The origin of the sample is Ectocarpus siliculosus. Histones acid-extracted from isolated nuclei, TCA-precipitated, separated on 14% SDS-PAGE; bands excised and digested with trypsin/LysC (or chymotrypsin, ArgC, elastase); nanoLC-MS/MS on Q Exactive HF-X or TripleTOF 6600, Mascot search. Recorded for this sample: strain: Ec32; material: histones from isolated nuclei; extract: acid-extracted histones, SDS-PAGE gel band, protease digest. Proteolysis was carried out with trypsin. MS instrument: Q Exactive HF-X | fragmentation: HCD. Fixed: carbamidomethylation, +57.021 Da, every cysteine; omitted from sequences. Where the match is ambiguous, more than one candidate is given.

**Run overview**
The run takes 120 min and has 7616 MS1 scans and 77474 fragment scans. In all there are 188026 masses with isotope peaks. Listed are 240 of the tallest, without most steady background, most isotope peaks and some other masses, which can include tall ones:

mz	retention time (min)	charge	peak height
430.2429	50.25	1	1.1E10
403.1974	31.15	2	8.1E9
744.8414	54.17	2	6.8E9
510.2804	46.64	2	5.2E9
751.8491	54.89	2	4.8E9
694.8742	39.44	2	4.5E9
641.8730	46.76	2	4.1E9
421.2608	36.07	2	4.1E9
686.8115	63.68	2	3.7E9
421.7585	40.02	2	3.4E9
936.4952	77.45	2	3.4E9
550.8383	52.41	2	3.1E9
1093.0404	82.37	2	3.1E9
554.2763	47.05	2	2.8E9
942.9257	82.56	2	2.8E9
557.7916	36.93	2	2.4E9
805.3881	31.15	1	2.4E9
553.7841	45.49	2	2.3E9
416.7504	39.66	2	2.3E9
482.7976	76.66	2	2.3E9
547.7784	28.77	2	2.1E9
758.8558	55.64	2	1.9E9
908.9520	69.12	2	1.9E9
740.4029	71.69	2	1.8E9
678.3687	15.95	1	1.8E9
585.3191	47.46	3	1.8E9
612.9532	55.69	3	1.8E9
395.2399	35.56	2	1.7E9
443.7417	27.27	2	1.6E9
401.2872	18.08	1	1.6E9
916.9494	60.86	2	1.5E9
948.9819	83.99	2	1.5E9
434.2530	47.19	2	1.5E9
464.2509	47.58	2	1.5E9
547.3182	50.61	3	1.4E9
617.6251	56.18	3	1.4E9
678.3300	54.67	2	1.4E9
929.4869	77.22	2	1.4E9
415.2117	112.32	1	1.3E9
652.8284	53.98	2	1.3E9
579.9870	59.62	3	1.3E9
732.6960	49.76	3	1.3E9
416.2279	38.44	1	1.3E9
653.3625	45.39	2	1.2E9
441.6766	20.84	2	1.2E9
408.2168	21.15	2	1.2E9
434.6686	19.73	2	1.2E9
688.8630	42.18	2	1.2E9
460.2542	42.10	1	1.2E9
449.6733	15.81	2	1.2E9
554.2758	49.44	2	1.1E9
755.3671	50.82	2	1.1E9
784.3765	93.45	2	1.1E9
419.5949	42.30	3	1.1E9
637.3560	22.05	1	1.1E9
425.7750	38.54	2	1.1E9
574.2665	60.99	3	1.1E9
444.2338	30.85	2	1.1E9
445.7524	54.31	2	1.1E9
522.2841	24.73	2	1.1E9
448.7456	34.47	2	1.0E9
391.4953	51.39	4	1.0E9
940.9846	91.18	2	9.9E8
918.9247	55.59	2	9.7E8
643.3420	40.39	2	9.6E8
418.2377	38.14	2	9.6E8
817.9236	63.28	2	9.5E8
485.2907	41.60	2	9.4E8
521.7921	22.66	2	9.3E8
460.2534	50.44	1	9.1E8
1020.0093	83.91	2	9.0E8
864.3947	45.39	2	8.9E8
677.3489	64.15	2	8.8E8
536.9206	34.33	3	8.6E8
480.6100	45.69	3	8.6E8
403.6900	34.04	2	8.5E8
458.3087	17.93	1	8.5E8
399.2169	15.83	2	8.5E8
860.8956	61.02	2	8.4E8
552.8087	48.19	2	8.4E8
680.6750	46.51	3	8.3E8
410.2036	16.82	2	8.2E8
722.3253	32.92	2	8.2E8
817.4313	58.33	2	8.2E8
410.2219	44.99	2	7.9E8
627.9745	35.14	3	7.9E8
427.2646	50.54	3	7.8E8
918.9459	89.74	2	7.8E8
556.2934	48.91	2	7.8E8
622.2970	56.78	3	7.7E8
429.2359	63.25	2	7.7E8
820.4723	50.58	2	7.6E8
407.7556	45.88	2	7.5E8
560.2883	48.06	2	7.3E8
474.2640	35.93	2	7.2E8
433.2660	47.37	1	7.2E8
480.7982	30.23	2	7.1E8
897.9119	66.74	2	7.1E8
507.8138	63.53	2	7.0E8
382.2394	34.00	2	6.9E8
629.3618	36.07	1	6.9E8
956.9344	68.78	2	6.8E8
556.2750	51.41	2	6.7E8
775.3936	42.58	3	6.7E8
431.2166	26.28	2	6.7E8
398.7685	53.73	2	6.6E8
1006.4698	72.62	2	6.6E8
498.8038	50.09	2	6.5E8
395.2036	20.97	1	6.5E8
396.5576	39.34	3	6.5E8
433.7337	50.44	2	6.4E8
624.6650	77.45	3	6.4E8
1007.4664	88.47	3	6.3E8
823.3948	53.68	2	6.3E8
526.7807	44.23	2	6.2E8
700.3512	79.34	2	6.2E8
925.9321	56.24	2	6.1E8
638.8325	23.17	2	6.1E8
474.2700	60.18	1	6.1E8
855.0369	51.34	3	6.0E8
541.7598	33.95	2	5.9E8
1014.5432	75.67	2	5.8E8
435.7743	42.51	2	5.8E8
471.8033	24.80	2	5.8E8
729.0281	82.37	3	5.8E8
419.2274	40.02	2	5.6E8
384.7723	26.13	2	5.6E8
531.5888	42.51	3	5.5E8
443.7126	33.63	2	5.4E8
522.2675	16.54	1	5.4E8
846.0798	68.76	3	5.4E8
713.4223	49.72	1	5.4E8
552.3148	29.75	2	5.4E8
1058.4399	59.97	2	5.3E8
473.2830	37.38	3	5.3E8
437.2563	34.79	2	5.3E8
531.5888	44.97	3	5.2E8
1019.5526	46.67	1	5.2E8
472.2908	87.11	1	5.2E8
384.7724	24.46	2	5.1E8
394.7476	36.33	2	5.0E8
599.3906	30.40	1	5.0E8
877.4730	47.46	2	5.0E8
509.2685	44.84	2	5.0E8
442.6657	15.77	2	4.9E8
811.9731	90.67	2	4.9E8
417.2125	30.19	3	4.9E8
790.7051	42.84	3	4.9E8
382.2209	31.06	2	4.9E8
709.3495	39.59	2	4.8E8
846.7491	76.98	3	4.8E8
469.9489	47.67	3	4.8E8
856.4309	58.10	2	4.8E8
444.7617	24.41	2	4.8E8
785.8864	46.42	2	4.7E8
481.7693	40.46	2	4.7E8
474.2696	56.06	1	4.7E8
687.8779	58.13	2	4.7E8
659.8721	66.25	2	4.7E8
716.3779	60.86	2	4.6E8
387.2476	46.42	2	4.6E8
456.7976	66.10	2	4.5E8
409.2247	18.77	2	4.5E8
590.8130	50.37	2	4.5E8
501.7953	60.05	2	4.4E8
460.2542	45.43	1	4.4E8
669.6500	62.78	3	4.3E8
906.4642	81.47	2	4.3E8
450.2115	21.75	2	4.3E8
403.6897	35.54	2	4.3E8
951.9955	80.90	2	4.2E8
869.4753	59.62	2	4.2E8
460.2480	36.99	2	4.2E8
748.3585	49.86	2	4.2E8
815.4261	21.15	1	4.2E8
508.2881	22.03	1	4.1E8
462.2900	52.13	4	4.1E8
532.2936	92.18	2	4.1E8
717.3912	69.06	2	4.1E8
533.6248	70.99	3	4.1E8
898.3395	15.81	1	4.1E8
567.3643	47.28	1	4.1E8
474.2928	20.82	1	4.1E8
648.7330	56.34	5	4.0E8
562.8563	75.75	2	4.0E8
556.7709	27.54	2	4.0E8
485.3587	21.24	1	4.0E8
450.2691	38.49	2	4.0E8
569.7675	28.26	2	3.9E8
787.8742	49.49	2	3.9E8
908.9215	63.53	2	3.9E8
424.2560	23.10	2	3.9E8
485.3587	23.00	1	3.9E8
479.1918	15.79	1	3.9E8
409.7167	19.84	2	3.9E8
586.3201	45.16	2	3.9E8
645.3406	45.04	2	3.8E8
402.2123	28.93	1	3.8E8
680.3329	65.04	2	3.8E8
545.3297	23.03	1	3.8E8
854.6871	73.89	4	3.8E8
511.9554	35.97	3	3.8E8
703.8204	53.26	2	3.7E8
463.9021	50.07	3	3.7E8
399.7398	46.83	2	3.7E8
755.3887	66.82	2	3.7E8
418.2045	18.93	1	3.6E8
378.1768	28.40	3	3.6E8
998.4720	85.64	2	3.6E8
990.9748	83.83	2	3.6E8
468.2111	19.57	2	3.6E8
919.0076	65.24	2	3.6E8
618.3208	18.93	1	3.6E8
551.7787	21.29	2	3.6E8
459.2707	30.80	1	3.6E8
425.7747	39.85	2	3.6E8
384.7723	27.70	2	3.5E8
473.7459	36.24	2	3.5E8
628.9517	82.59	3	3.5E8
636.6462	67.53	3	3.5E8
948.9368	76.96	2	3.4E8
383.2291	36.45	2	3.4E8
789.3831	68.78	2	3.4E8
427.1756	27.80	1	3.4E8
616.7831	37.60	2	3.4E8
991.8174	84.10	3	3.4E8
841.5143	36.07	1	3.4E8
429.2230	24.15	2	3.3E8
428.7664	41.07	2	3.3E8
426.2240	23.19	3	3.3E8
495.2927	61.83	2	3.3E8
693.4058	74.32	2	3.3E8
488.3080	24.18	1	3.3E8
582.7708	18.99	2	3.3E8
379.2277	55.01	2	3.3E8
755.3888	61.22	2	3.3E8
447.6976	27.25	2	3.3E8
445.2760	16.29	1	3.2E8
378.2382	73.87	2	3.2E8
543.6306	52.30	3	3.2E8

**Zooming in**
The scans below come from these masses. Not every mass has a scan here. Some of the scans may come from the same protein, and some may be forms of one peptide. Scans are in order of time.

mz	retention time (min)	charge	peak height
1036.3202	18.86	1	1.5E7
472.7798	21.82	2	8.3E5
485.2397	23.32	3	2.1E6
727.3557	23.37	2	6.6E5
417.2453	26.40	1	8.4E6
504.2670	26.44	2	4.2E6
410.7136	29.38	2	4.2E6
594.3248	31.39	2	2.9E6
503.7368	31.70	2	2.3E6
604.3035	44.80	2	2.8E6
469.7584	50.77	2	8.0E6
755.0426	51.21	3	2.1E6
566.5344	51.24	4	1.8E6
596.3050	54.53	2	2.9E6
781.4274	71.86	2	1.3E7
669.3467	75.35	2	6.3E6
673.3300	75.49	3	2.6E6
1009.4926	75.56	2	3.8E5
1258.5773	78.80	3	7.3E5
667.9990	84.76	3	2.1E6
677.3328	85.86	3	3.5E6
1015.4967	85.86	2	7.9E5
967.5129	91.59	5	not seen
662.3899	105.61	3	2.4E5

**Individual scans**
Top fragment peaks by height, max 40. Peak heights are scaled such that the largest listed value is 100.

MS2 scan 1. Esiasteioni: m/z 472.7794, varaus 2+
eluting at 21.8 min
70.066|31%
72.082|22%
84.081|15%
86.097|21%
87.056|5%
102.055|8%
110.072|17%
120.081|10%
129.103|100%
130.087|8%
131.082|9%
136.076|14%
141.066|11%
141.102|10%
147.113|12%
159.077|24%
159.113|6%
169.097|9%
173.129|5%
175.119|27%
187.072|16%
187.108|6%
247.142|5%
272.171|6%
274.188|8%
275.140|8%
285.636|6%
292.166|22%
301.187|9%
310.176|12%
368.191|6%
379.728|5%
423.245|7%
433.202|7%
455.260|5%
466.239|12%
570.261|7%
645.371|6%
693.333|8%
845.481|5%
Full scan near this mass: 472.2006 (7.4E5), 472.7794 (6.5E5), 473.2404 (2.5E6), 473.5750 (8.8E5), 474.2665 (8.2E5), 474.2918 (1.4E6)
Interpreted peaks: 70.066 (immonium P), 72.082 (immonium V), 84.081 (immonium K-NH3), 86.097 (immonium L/I), 129.103 (y1-H2O), 130.087 (y1-NH3), 147.113 (y1), 159.113 (a2), 169.097 (b2-H2O), 187.108 (b2), 379.728 (y7++), 423.245 (y8++), 645.371 (y6), 845.481 (y8)
Rank 1: VSIARPSSK
Conf.: high
Protein: Xel-1 protein (Esi_0295_0024, D7FVL9)

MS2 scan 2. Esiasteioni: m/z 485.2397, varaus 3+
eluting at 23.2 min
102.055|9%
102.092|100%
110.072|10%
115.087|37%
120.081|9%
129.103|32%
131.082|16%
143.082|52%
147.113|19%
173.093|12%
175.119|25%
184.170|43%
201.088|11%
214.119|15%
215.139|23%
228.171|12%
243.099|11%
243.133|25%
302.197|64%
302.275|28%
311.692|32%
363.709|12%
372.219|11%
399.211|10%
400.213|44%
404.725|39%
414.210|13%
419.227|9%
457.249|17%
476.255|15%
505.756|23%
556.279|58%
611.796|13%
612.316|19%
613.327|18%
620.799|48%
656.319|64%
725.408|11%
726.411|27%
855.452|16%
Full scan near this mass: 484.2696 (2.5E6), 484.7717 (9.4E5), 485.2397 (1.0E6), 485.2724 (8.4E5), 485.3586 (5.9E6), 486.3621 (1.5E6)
Interpreted peaks: 102.055 (immonium E), 115.087 (a2), 143.082 (b2), 175.119 (y1), 214.119 (b3), 311.692 (y5++), 404.725 (y7++), 505.756 (y9++), 556.279 (y10++), 611.796 (y11-H2O++), 620.799 (y11++), 656.319 (y12++)
Rank 1: AAAETSDGEPRPPR
Conf.: high
Protein: SH3 domain-containing protein (Esi_0131_0026, D8LEH1)

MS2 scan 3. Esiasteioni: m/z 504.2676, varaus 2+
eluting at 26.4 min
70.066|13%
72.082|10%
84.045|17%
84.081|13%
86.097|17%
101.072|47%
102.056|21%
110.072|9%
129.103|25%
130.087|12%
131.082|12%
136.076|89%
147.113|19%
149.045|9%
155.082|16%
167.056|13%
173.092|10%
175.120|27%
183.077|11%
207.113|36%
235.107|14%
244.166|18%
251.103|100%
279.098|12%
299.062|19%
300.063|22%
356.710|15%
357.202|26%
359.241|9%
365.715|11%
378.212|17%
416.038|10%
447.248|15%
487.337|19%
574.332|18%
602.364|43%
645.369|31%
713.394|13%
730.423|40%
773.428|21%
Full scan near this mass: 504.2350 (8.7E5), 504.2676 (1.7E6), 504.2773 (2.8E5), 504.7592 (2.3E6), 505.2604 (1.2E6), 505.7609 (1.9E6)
Interpreted peaks: 84.045 (immonium Q-NH3), 86.097 (immonium L/I), 101.072 (immonium Q), 136.076 (immonium Y), 175.120 (y1), 207.113 (a2), 235.107 (b2), 359.241 (y3), 378.212 (y7-H2O++), 574.332 (y5), 645.369 (y6), 773.428 (y7)
Rank 1: YAQASQALR
Conf.: high
Protein: SH3 domain-containing protein (Esi_0131_0026, D8LEH1)

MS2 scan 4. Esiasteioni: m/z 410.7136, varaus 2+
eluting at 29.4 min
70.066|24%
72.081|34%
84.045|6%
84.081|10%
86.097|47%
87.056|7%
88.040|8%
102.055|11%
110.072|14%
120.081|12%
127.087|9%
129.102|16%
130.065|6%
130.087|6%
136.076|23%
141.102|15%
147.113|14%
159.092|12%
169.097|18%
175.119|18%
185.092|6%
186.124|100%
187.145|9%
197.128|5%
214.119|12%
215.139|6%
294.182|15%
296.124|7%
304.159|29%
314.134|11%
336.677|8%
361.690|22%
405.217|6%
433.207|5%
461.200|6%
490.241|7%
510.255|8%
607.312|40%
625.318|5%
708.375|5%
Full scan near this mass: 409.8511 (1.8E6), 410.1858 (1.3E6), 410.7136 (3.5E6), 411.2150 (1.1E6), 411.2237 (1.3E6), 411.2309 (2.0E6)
Interpreted peaks: 70.066 (immonium P), 72.081 (immonium V), 84.045 (immonium E-H2O), 84.081 (immonium K-NH3), 87.056 (a1), 102.055 (immonium E), 120.081 (immonium F), 129.102 (y1-H2O), 130.087 (y1-NH3), 147.113 (y1), 185.092 (internal PS), 186.124 (a2), 197.128 (internal VP), 214.119 (b2), 294.182 (y2), 296.124 (internal PSE-H2O), 304.159 (y5++), 314.134 (internal PSE), 405.217 (y3-H2O), 461.200 (internal PSEF), 510.255 (y4), 607.312 (y5)
Rank 1: NVPSEFK
Conf.: fairly high
Protein: MICOS complex subunit MIC10 (Esi_0003_0218, D7FW43)

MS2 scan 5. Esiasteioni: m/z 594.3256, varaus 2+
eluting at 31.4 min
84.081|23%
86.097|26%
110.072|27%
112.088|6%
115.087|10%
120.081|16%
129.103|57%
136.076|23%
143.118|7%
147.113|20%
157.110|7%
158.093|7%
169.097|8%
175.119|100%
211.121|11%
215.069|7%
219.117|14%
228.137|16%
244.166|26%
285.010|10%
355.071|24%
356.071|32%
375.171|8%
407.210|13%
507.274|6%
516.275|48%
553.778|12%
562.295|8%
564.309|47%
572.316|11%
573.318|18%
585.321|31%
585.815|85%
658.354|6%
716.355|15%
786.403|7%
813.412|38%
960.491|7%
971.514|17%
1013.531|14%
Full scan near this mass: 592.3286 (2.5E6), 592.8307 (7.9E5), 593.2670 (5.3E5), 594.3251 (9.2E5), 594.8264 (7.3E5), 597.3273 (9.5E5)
Interpreted peaks: -
Rank 1: none found

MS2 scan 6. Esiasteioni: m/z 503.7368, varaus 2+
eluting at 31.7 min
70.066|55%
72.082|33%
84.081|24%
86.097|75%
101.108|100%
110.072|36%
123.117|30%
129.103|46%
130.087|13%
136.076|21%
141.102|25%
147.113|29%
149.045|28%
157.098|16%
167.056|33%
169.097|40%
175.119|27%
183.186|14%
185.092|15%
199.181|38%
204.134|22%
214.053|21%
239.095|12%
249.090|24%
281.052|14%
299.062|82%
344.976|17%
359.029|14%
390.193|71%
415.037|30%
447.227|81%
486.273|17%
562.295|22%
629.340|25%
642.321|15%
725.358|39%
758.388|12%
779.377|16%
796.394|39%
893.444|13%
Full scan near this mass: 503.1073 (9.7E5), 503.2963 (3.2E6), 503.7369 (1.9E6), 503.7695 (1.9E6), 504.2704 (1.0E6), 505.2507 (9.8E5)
Interpreted peaks: 70.066 (immonium P), 84.081 (immonium K-NH3), 101.108 (immonium K), 129.103 (y1-H2O), 130.087 (y1-NH3), 147.113 (y1), 185.092 (b2-CH4SO), 249.090 (b2), 629.340 (y5), 758.388 (y6)
Rank 1: TM[+15.9949]EPWAQK
Conf.: fairly high
Protein: SH3 domain-containing protein (Esi_0131_0026, D8LEH1)
Apparently also in the isolation window: IPAYSNSVR (2+), giving 175.119 (y1), 562.295 (y5), 725.358 (y6), 796.394 (y7), 893.444 (y8)

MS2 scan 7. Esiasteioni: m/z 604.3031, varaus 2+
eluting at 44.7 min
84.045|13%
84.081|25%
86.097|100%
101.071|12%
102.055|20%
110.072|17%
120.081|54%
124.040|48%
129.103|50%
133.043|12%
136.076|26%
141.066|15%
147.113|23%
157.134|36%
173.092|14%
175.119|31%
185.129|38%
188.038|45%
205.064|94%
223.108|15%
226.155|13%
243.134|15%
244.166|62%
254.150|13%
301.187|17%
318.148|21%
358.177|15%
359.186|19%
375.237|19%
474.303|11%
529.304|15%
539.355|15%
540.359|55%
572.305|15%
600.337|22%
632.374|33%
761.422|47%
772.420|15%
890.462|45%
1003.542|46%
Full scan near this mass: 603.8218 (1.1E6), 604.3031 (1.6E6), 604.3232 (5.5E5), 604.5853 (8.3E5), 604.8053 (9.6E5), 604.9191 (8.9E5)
Interpreted peaks: 84.045 (immonium E-H2O), 86.097 (immonium L/I), 102.055 (immonium E), 141.066 (b2-CH4SO), 175.119 (y1), 205.064 (b2), 254.150 (b3-CH4SO), 318.148 (b3), 375.237 (y3), 474.303 (y4), 572.305 (prec-CH4SO++), 632.374 (y6), 761.422 (y7), 890.462 (y8), 1003.542 (y9)
Rank 1: GM[+15.9949]LEESAVSLR
Conf.: high
Protein: SH3 domain-containing protein (Esi_0131_0026, D8LEH1)

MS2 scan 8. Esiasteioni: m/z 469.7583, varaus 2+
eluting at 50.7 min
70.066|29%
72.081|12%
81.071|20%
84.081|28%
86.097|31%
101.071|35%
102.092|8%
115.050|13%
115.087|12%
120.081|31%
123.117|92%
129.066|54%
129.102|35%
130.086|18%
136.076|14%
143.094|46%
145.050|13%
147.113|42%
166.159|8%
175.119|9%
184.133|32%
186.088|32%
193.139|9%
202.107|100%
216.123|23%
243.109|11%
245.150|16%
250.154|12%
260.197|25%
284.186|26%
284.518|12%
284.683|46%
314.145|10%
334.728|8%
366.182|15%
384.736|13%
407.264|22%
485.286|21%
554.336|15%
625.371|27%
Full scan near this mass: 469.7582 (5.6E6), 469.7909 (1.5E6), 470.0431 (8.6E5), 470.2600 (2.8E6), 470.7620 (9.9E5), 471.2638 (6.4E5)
Interpreted peaks: 84.081 (immonium K-NH3), 86.097 (immonium L/I), 101.071 (a2), 120.081 (immonium F), 129.066 (b2), 129.102 (y1-H2O), 130.086 (y1-NH3), 147.113 (y1), 186.088 (b3), 243.109 (internal GGQ), 260.197 (y2), 314.145 (b4), 366.182 (internal AFF), 407.264 (y3), 554.336 (y4), 625.371 (y5)
Rank 1: AGGQAFFLK
Conf.: high
Protein: SH3 domain-containing protein (Esi_0131_0026, D8LEH1)

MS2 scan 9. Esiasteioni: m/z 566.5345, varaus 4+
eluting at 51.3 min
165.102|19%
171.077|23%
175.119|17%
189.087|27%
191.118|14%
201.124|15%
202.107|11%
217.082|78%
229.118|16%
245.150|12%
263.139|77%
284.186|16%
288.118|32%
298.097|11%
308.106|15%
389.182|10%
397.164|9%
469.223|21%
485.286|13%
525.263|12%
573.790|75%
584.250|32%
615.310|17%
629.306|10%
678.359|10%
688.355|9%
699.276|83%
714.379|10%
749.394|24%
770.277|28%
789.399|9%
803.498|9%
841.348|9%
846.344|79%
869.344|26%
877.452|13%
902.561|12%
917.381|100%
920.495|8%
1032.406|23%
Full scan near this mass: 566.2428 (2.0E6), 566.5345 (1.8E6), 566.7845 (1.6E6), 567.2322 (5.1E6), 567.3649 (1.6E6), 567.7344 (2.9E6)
Interpreted peaks: 175.119 (y1), 201.124 (b2), 615.310 (b5), 714.379 (b6)
Rank 1: SLREEVANFSTVHTQM[+15.9949]LER
Conf.: low
Protein: SH3 domain-containing protein (Esi_0131_0026, D8LEH1), if the peptide is right

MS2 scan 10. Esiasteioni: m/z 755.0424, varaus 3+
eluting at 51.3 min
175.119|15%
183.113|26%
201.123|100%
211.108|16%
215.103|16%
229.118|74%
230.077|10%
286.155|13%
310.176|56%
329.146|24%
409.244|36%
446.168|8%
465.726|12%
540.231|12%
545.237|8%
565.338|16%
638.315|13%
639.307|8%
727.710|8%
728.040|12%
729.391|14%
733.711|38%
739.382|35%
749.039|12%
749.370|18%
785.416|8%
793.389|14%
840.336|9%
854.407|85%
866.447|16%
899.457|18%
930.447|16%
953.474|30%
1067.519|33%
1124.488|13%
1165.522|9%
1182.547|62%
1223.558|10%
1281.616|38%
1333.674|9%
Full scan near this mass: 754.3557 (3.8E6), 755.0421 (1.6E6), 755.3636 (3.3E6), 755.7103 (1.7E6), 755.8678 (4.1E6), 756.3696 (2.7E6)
Interpreted peaks: 175.119 (y1), 183.113 (b2-H2O), 201.123 (b2), 465.726 (y7++), 729.391 (y6-CH4SO), 733.711 (prec-CH4SO+++), 749.039 (prec-H2O+++), 749.370 (prec-NH3+++), 785.416 (b7), 793.389 (y6), 866.447 (y7-CH4SO), 899.457 (b8), 930.447 (y7), 1333.674 (b12)
Rank 1: SLREEVANFSTVHTQM[+15.9949]LER
Conf.: fairly high
Protein: SH3 domain-containing protein (Esi_0131_0026, D8LEH1)

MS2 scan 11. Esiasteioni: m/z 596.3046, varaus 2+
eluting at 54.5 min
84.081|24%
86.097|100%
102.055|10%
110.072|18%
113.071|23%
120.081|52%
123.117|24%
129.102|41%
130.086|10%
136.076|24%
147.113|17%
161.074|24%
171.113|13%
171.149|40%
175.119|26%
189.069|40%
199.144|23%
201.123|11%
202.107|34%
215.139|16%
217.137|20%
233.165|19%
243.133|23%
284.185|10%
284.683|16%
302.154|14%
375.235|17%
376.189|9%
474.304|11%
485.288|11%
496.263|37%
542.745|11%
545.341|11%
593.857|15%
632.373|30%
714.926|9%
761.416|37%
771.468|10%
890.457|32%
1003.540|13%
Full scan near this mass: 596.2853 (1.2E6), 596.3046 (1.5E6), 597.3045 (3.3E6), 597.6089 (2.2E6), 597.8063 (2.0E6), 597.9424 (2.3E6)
Compared with scan 7, this peptide measures about 16.00 Da lighter. Shared peaks include that scan's y1, y3, y4, y6, y7, y8 and y9. Shifted by that mass: that scan's b2 to 189.069, b3 to 302.154.
Interpreted peaks: 86.097 (immonium L/I), 102.055 (immonium E), 161.074 (a2), 175.119 (y1), 189.069 (b2), 302.154 (b3), 375.235 (y3), 474.304 (y4), 545.341 (y5), 632.373 (y6), 761.416 (y7), 890.457 (y8), 1003.540 (y9)
Rank 1: GMLEESAVSLR
Conf.: high
Protein: SH3 domain-containing protein (Esi_0131_0026, D8LEH1)

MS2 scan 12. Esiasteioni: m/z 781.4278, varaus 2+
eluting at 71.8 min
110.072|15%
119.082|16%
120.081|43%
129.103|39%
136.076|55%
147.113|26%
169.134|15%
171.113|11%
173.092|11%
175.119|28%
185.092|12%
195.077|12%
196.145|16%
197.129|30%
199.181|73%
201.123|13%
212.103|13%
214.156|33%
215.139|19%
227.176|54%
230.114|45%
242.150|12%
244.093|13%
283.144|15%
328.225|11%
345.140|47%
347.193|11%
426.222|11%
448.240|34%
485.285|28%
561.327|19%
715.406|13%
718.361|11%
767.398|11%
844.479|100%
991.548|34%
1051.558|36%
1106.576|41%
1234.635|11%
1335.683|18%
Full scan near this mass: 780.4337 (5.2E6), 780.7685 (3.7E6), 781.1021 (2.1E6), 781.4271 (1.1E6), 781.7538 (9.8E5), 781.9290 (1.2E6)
Interpreted peaks: 120.081 (immonium F), 129.103 (y1-H2O), 147.113 (y1), 173.092 (internal TA), 185.092 (internal PS), 197.129 (internal LT-H2O), 199.181 (a2), 212.103 (internal TQ-H2O), 215.139 (internal LT), 227.176 (b2), 230.114 (internal TQ), 244.093 (internal QD), 328.225 (b3), 345.140 (internal TQD), 347.193 (y3), 448.240 (y4), 561.327 (y5), 844.479 (y8), 991.548 (y9), 1106.576 (y10), 1234.635 (y11), 1335.683 (y12)
Rank 1: LLTQDFPSVITAEK
Conf.: high
Protein: SH3 domain-containing protein (Esi_0131_0026, D8LEH1)

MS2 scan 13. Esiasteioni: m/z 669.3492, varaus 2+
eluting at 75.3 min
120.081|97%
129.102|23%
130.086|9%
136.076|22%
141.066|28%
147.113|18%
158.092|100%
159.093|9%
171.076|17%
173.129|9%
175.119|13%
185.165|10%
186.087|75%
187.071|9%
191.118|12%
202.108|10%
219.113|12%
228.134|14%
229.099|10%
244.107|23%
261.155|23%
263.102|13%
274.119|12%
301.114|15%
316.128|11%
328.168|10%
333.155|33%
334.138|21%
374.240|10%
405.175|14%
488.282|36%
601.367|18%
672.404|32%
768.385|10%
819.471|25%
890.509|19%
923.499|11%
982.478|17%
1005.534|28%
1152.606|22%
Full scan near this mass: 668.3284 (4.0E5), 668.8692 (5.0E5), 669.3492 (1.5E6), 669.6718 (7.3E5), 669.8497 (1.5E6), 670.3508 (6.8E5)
Interpreted peaks: 120.081 (immonium F), 129.102 (y1-H2O), 130.086 (y1-NH3), 147.113 (y1), 158.092 (a2), 186.087 (b2), 187.071 (internal DA), 191.118 (internal AF-CO), 219.113 (internal AF), 228.134 (internal IN), 261.155 (y2), 263.102 (internal FD), 316.128 (b3-NH3), 333.155 (b3), 334.138 (internal AFD), 374.240 (y3), 405.175 (internal AFDA), 488.282 (y4), 601.367 (y5), 672.404 (y6), 819.471 (y7), 890.509 (y8), 1005.534 (y9), 1152.606 (y10)
Rank 1: NAFDAFAINLNK
Conf.: high
Protein: SH3 domain-containing protein (Esi_0131_0026, D8LEH1)

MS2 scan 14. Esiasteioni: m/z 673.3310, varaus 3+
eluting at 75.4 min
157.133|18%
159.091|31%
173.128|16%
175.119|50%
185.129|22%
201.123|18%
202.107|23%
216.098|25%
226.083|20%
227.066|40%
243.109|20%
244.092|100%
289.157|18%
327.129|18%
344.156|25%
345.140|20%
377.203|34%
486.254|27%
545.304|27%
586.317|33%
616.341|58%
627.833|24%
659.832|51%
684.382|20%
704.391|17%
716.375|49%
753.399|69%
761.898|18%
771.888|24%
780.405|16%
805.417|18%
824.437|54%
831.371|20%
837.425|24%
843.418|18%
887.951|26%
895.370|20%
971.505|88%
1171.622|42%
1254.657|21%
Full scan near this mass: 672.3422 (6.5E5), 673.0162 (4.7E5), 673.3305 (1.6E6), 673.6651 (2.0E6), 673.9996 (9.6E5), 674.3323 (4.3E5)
Interpreted peaks: 173.128 (internal SI-CO), 175.119 (y1), 201.123 (internal SI), 216.098 (a2), 226.083 (b2-H2O), 227.066 (b2-NH3), 243.109 (internal NQ), 244.092 (b2), 327.129 (b3-H2O), 344.156 (internal QTN), 345.140 (b3), 377.203 (y6++), 486.254 (y8++), 545.304 (y4), 586.317 (y10++), 616.341 (y5), 627.833 (y11-CH4SO++), 659.832 (y11++), 716.375 (y12++), 753.399 (y6), 771.888 (y13-NH3++), 780.405 (y13++), 824.437 (y7), 837.425 (y14++), 887.951 (y15++), 971.505 (y8), 1171.622 (y10), 1254.657 (y11-CH4SO)
Rank 1: DQTNQLM[+15.9949]SIFAHAEQLR
Conf.: high
Protein: SH3 domain-containing protein (Esi_0131_0026, D8LEH1)

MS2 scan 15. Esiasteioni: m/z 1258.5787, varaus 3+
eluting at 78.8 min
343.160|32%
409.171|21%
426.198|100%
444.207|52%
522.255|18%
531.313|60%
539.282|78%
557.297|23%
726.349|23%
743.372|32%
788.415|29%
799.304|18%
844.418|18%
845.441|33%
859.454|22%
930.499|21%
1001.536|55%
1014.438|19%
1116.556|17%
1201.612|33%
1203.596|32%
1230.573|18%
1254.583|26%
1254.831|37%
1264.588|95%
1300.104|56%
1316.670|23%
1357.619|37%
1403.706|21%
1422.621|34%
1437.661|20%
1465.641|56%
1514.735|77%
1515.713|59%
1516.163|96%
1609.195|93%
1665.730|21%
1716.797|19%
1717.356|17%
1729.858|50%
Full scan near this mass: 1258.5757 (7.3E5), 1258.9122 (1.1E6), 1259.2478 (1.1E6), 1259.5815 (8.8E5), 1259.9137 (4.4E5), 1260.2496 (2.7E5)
Interpreted peaks: 343.160 (b3), 426.198 (b4-H2O), 444.207 (b4), 531.313 (y5), 539.282 (b5-H2O), 557.297 (b5), 726.349 (b6-NH3), 743.372 (b6), 788.415 (y8), 844.418 (b7), 859.454 (y9), 930.499 (y10), 1001.536 (y11), 1201.612 (y13), 1264.588 (y26++), 1300.104 (y27++), 1357.619 (y28++), 1422.621 (b27++), 1465.641 (y30++), 1514.735 (y16), 1516.163 (y31++), 1609.195 (y32++), 1729.858 (y18)
Rank 1: DNLTLWTSEDAPAEEEGADSKPTDEAAAAAADAGEK[+14.0157]L
Conf.: very low
Lower-ranked matches: DNLTLWTSEDAPAEEEGADSKPTDEAAAAAADAGE[+14.0157]KL [very low]
Protein: N/a (1433:2, D7G305), if the peptide is right

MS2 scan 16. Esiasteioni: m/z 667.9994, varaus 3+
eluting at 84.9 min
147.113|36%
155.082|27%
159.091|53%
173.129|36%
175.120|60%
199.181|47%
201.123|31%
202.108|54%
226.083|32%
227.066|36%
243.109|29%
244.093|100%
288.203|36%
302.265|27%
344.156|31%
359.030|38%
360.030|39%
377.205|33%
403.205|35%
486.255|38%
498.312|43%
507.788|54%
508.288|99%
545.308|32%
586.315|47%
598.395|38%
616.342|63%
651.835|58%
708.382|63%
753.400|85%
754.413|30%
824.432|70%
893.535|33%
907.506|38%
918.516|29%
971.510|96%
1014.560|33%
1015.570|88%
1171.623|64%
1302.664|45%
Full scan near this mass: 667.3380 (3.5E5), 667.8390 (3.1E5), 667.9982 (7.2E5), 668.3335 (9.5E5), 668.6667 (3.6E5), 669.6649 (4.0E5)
Compared with scan 14, this peptide measures about 15.99 Da lighter. The peaks in common include scan 14's y5, y6, y6++, y7, y8, y8++, y10 and y10++. Moved by the same mass, divided by the ion's charge: that scan's y11++ to 651.835, y12++ to 708.382.
Interpreted peaks: 173.129 (internal SI-CO), 175.120 (y1), 201.123 (internal SI), 226.083 (b2-H2O), 227.066 (b2-NH3), 243.109 (internal NQ), 244.093 (b2), 288.203 (y2), 344.156 (internal QTN), 377.205 (y6++), 486.255 (y8++), 545.308 (y4), 586.315 (y10++), 616.342 (y5), 651.835 (y11++), 708.382 (y12++), 753.400 (y6), 824.432 (y7), 971.510 (y8), 1171.623 (y10), 1302.664 (y11)
Rank 1: DQTNQLMSIFAHAEQLR
Conf.: high
Protein: SH3 domain-containing protein (Esi_0131_0026, D8LEH1)

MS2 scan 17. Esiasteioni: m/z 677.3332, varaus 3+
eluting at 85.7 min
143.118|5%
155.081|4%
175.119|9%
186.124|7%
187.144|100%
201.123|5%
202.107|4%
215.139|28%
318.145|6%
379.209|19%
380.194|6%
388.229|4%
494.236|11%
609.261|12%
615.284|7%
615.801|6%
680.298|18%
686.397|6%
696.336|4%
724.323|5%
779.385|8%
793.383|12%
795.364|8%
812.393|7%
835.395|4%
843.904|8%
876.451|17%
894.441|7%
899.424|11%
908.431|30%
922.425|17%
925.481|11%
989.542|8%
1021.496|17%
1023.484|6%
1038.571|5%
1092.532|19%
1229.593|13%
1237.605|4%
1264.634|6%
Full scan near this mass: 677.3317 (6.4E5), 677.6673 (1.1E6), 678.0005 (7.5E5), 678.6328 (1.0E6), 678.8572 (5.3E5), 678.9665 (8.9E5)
Interpreted peaks: 175.119 (y1), 187.144 (a2), 201.123 (internal SL), 215.139 (b2), 379.209 (y3), 494.236 (y4), 609.261 (y5), 680.298 (y6), 779.385 (y14++), 793.383 (y7), 835.395 (y15-NH3++), 843.904 (y15++), 899.424 (y16-H2O++), 908.431 (y16++), 922.425 (y8), 1021.496 (y9), 1092.532 (y10), 1229.593 (y11), 1237.605 (b11)
Rank 1: TLEESLQHAVELADDFGR
Conf.: high
Protein: SH3 domain-containing protein (Esi_0131_0026, D8LEH1)

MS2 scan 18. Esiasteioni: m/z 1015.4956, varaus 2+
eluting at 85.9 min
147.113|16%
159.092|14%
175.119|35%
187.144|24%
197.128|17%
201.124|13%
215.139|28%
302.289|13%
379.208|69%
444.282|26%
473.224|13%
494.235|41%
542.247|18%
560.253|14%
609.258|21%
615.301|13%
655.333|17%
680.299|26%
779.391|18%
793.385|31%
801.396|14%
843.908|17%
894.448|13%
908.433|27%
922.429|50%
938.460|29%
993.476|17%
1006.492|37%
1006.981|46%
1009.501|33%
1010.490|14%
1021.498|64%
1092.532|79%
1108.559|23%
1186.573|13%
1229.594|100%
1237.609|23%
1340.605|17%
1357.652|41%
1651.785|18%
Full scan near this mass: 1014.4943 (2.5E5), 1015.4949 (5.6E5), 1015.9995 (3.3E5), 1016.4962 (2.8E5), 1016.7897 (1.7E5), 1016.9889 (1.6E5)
The same neutral mass as scan 17, in a different charge state and at about the same time. The peaks in common include that scan's y7, y8, y9, y10, y11, y14++, y15++ and y16++.
Interpreted peaks: 175.119 (y1), 187.144 (a2), 197.128 (b2-H2O), 201.124 (internal SL), 215.139 (b2), 379.208 (y3), 473.224 (b4), 494.235 (y4), 542.247 (b5-H2O), 560.253 (b5), 609.258 (y5), 615.301 (y11++), 655.333 (b6-H2O), 680.299 (y6), 779.391 (y14++), 793.385 (y7), 801.396 (b7), 843.908 (y15++), 908.433 (y16++), 922.429 (y8), 938.460 (b8), 1006.492 (prec-H2O++), 1006.981 (prec-NH3++), 1009.501 (b9), 1021.498 (y9), 1092.532 (y10), 1108.559 (b10), 1229.594 (y11), 1237.609 (b11), 1357.652 (y12), 1651.785 (b15)
Rank 1: TLEESLQHAVELADDFGR
Conf.: high
Protein: SH3 domain-containing protein (Esi_0131_0026, D8LEH1)

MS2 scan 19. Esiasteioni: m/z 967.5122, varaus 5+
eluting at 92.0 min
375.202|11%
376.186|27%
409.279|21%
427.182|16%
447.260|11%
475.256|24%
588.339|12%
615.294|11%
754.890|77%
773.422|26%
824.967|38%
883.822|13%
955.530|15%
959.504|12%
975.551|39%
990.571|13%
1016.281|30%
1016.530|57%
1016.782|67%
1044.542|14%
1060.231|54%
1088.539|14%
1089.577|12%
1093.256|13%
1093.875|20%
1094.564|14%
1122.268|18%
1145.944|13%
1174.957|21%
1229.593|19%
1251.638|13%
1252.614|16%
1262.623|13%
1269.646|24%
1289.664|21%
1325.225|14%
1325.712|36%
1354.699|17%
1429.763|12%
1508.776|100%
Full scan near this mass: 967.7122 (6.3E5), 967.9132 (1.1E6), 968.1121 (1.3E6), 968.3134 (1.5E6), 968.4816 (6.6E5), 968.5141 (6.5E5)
Interpreted peaks: -
Rank 1: unassigned

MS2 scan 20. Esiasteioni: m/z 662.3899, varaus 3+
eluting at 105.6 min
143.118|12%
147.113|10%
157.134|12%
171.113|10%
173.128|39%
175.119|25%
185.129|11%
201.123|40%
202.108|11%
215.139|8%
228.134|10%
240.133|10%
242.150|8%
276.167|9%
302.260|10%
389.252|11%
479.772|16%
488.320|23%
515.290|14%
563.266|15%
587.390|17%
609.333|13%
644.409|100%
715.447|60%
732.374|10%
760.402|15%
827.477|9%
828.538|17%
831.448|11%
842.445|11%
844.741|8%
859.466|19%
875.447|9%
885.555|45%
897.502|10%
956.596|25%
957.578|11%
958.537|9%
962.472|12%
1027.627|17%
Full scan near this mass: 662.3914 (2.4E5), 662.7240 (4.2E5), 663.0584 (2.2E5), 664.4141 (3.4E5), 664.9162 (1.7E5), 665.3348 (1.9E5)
Interpreted peaks: 143.118 (internal VA-CO), 157.134 (internal LA-CO), 171.113 (internal VA), 173.128 (a2), 175.119 (y1), 185.129 (internal LA), 201.123 (b2), 215.139 (internal LT), 228.134 (internal IN), 242.150 (internal VAA), 276.167 (y2), 389.252 (y3), 488.320 (y4), 587.390 (y5), 644.409 (y6), 715.447 (y7), 760.402 (b8), 827.477 (y18-H2O++), 828.538 (y8), 842.445 (b9-NH3), 859.466 (b9), 885.555 (y9), 956.596 (y10), 958.537 (b10), 1027.627 (y11)
Rank 1: TVINFGAGVVAAGLAGVVLTR
Conf.: high
Protein: MICOS complex subunit MIC10 (Esi_0003_0218, D7FW43)

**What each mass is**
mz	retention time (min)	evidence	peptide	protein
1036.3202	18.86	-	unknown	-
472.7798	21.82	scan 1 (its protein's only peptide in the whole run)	VSIARPSSK	Xel-1 protein (D7FVL9) (rests on one peptide)
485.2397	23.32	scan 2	AAAETSDGEPRPPR	SH3 domain-containing protein (D8LEH1)
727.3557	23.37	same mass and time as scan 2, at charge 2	AAAETSDGEPRPPR	SH3 domain-containing protein (D8LEH1)
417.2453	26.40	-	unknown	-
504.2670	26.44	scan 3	YAQASQALR	SH3 domain-containing protein (D8LEH1)
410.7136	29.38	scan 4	NVPSEFK	MICOS complex subunit MIC10 (D7FW43)
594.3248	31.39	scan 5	unknown	-
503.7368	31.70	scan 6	TM[+15.9949]EPWAQK	SH3 domain-containing protein (D8LEH1)
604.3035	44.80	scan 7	GM[+15.9949]LEESAVSLR	SH3 domain-containing protein (D8LEH1)
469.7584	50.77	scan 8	AGGQAFFLK	SH3 domain-containing protein (D8LEH1)
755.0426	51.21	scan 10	SLREEVANFSTVHTQM[+15.9949]LER	SH3 domain-containing protein (D8LEH1)
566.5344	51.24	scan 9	SLREEVANFSTVHTQM[+15.9949]LER (uncertain)	SH3 domain-containing protein (D8LEH1), if the peptide is right
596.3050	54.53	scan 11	GMLEESAVSLR	SH3 domain-containing protein (D8LEH1)
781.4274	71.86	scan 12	LLTQDFPSVITAEK	SH3 domain-containing protein (D8LEH1)
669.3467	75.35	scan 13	NAFDAFAINLNK	SH3 domain-containing protein (D8LEH1)
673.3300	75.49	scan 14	DQTNQLM[+15.9949]SIFAHAEQLR	SH3 domain-containing protein (D8LEH1)
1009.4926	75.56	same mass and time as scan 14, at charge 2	DQTNQLM[+15.9949]SIFAHAEQLR	SH3 domain-containing protein (D8LEH1)
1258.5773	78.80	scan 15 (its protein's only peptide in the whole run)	DNLTLWTSEDAPAEEEGADSKPTDEAAAAAADAGEK[+14.0157]L (only a guess)	N/a (D7G305), if the peptide is right (rests on one peptide)
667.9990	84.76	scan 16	DQTNQLMSIFAHAEQLR	SH3 domain-containing protein (D8LEH1)
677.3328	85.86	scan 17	TLEESLQHAVELADDFGR	SH3 domain-containing protein (D8LEH1)
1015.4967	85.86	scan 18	TLEESLQHAVELADDFGR	SH3 domain-containing protein (D8LEH1)
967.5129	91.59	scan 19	unknown	-
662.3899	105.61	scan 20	TVINFGAGVVAAGLAGVVLTR	MICOS complex subunit MIC10 (D7FW43)

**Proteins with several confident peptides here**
- Scans 2, 3, 6, 7, 8, 10, 11, 12, 13, 14, 16, 17 and 18: 10 peptides of SH3 domain-containing protein (Esi_0131_0026, D8LEH1). These scans cover residues 71-88, 98-125, 139-157, 192-217 and 220-259 of its 520 residues. Scan 9 may belong here too.
- Scans 4 and 20: 2 peptides of MICOS complex subunit MIC10 (Esi_0003_0218, D7FW43). These scans cover residues 8-14 and 26-46 of its 77 residues.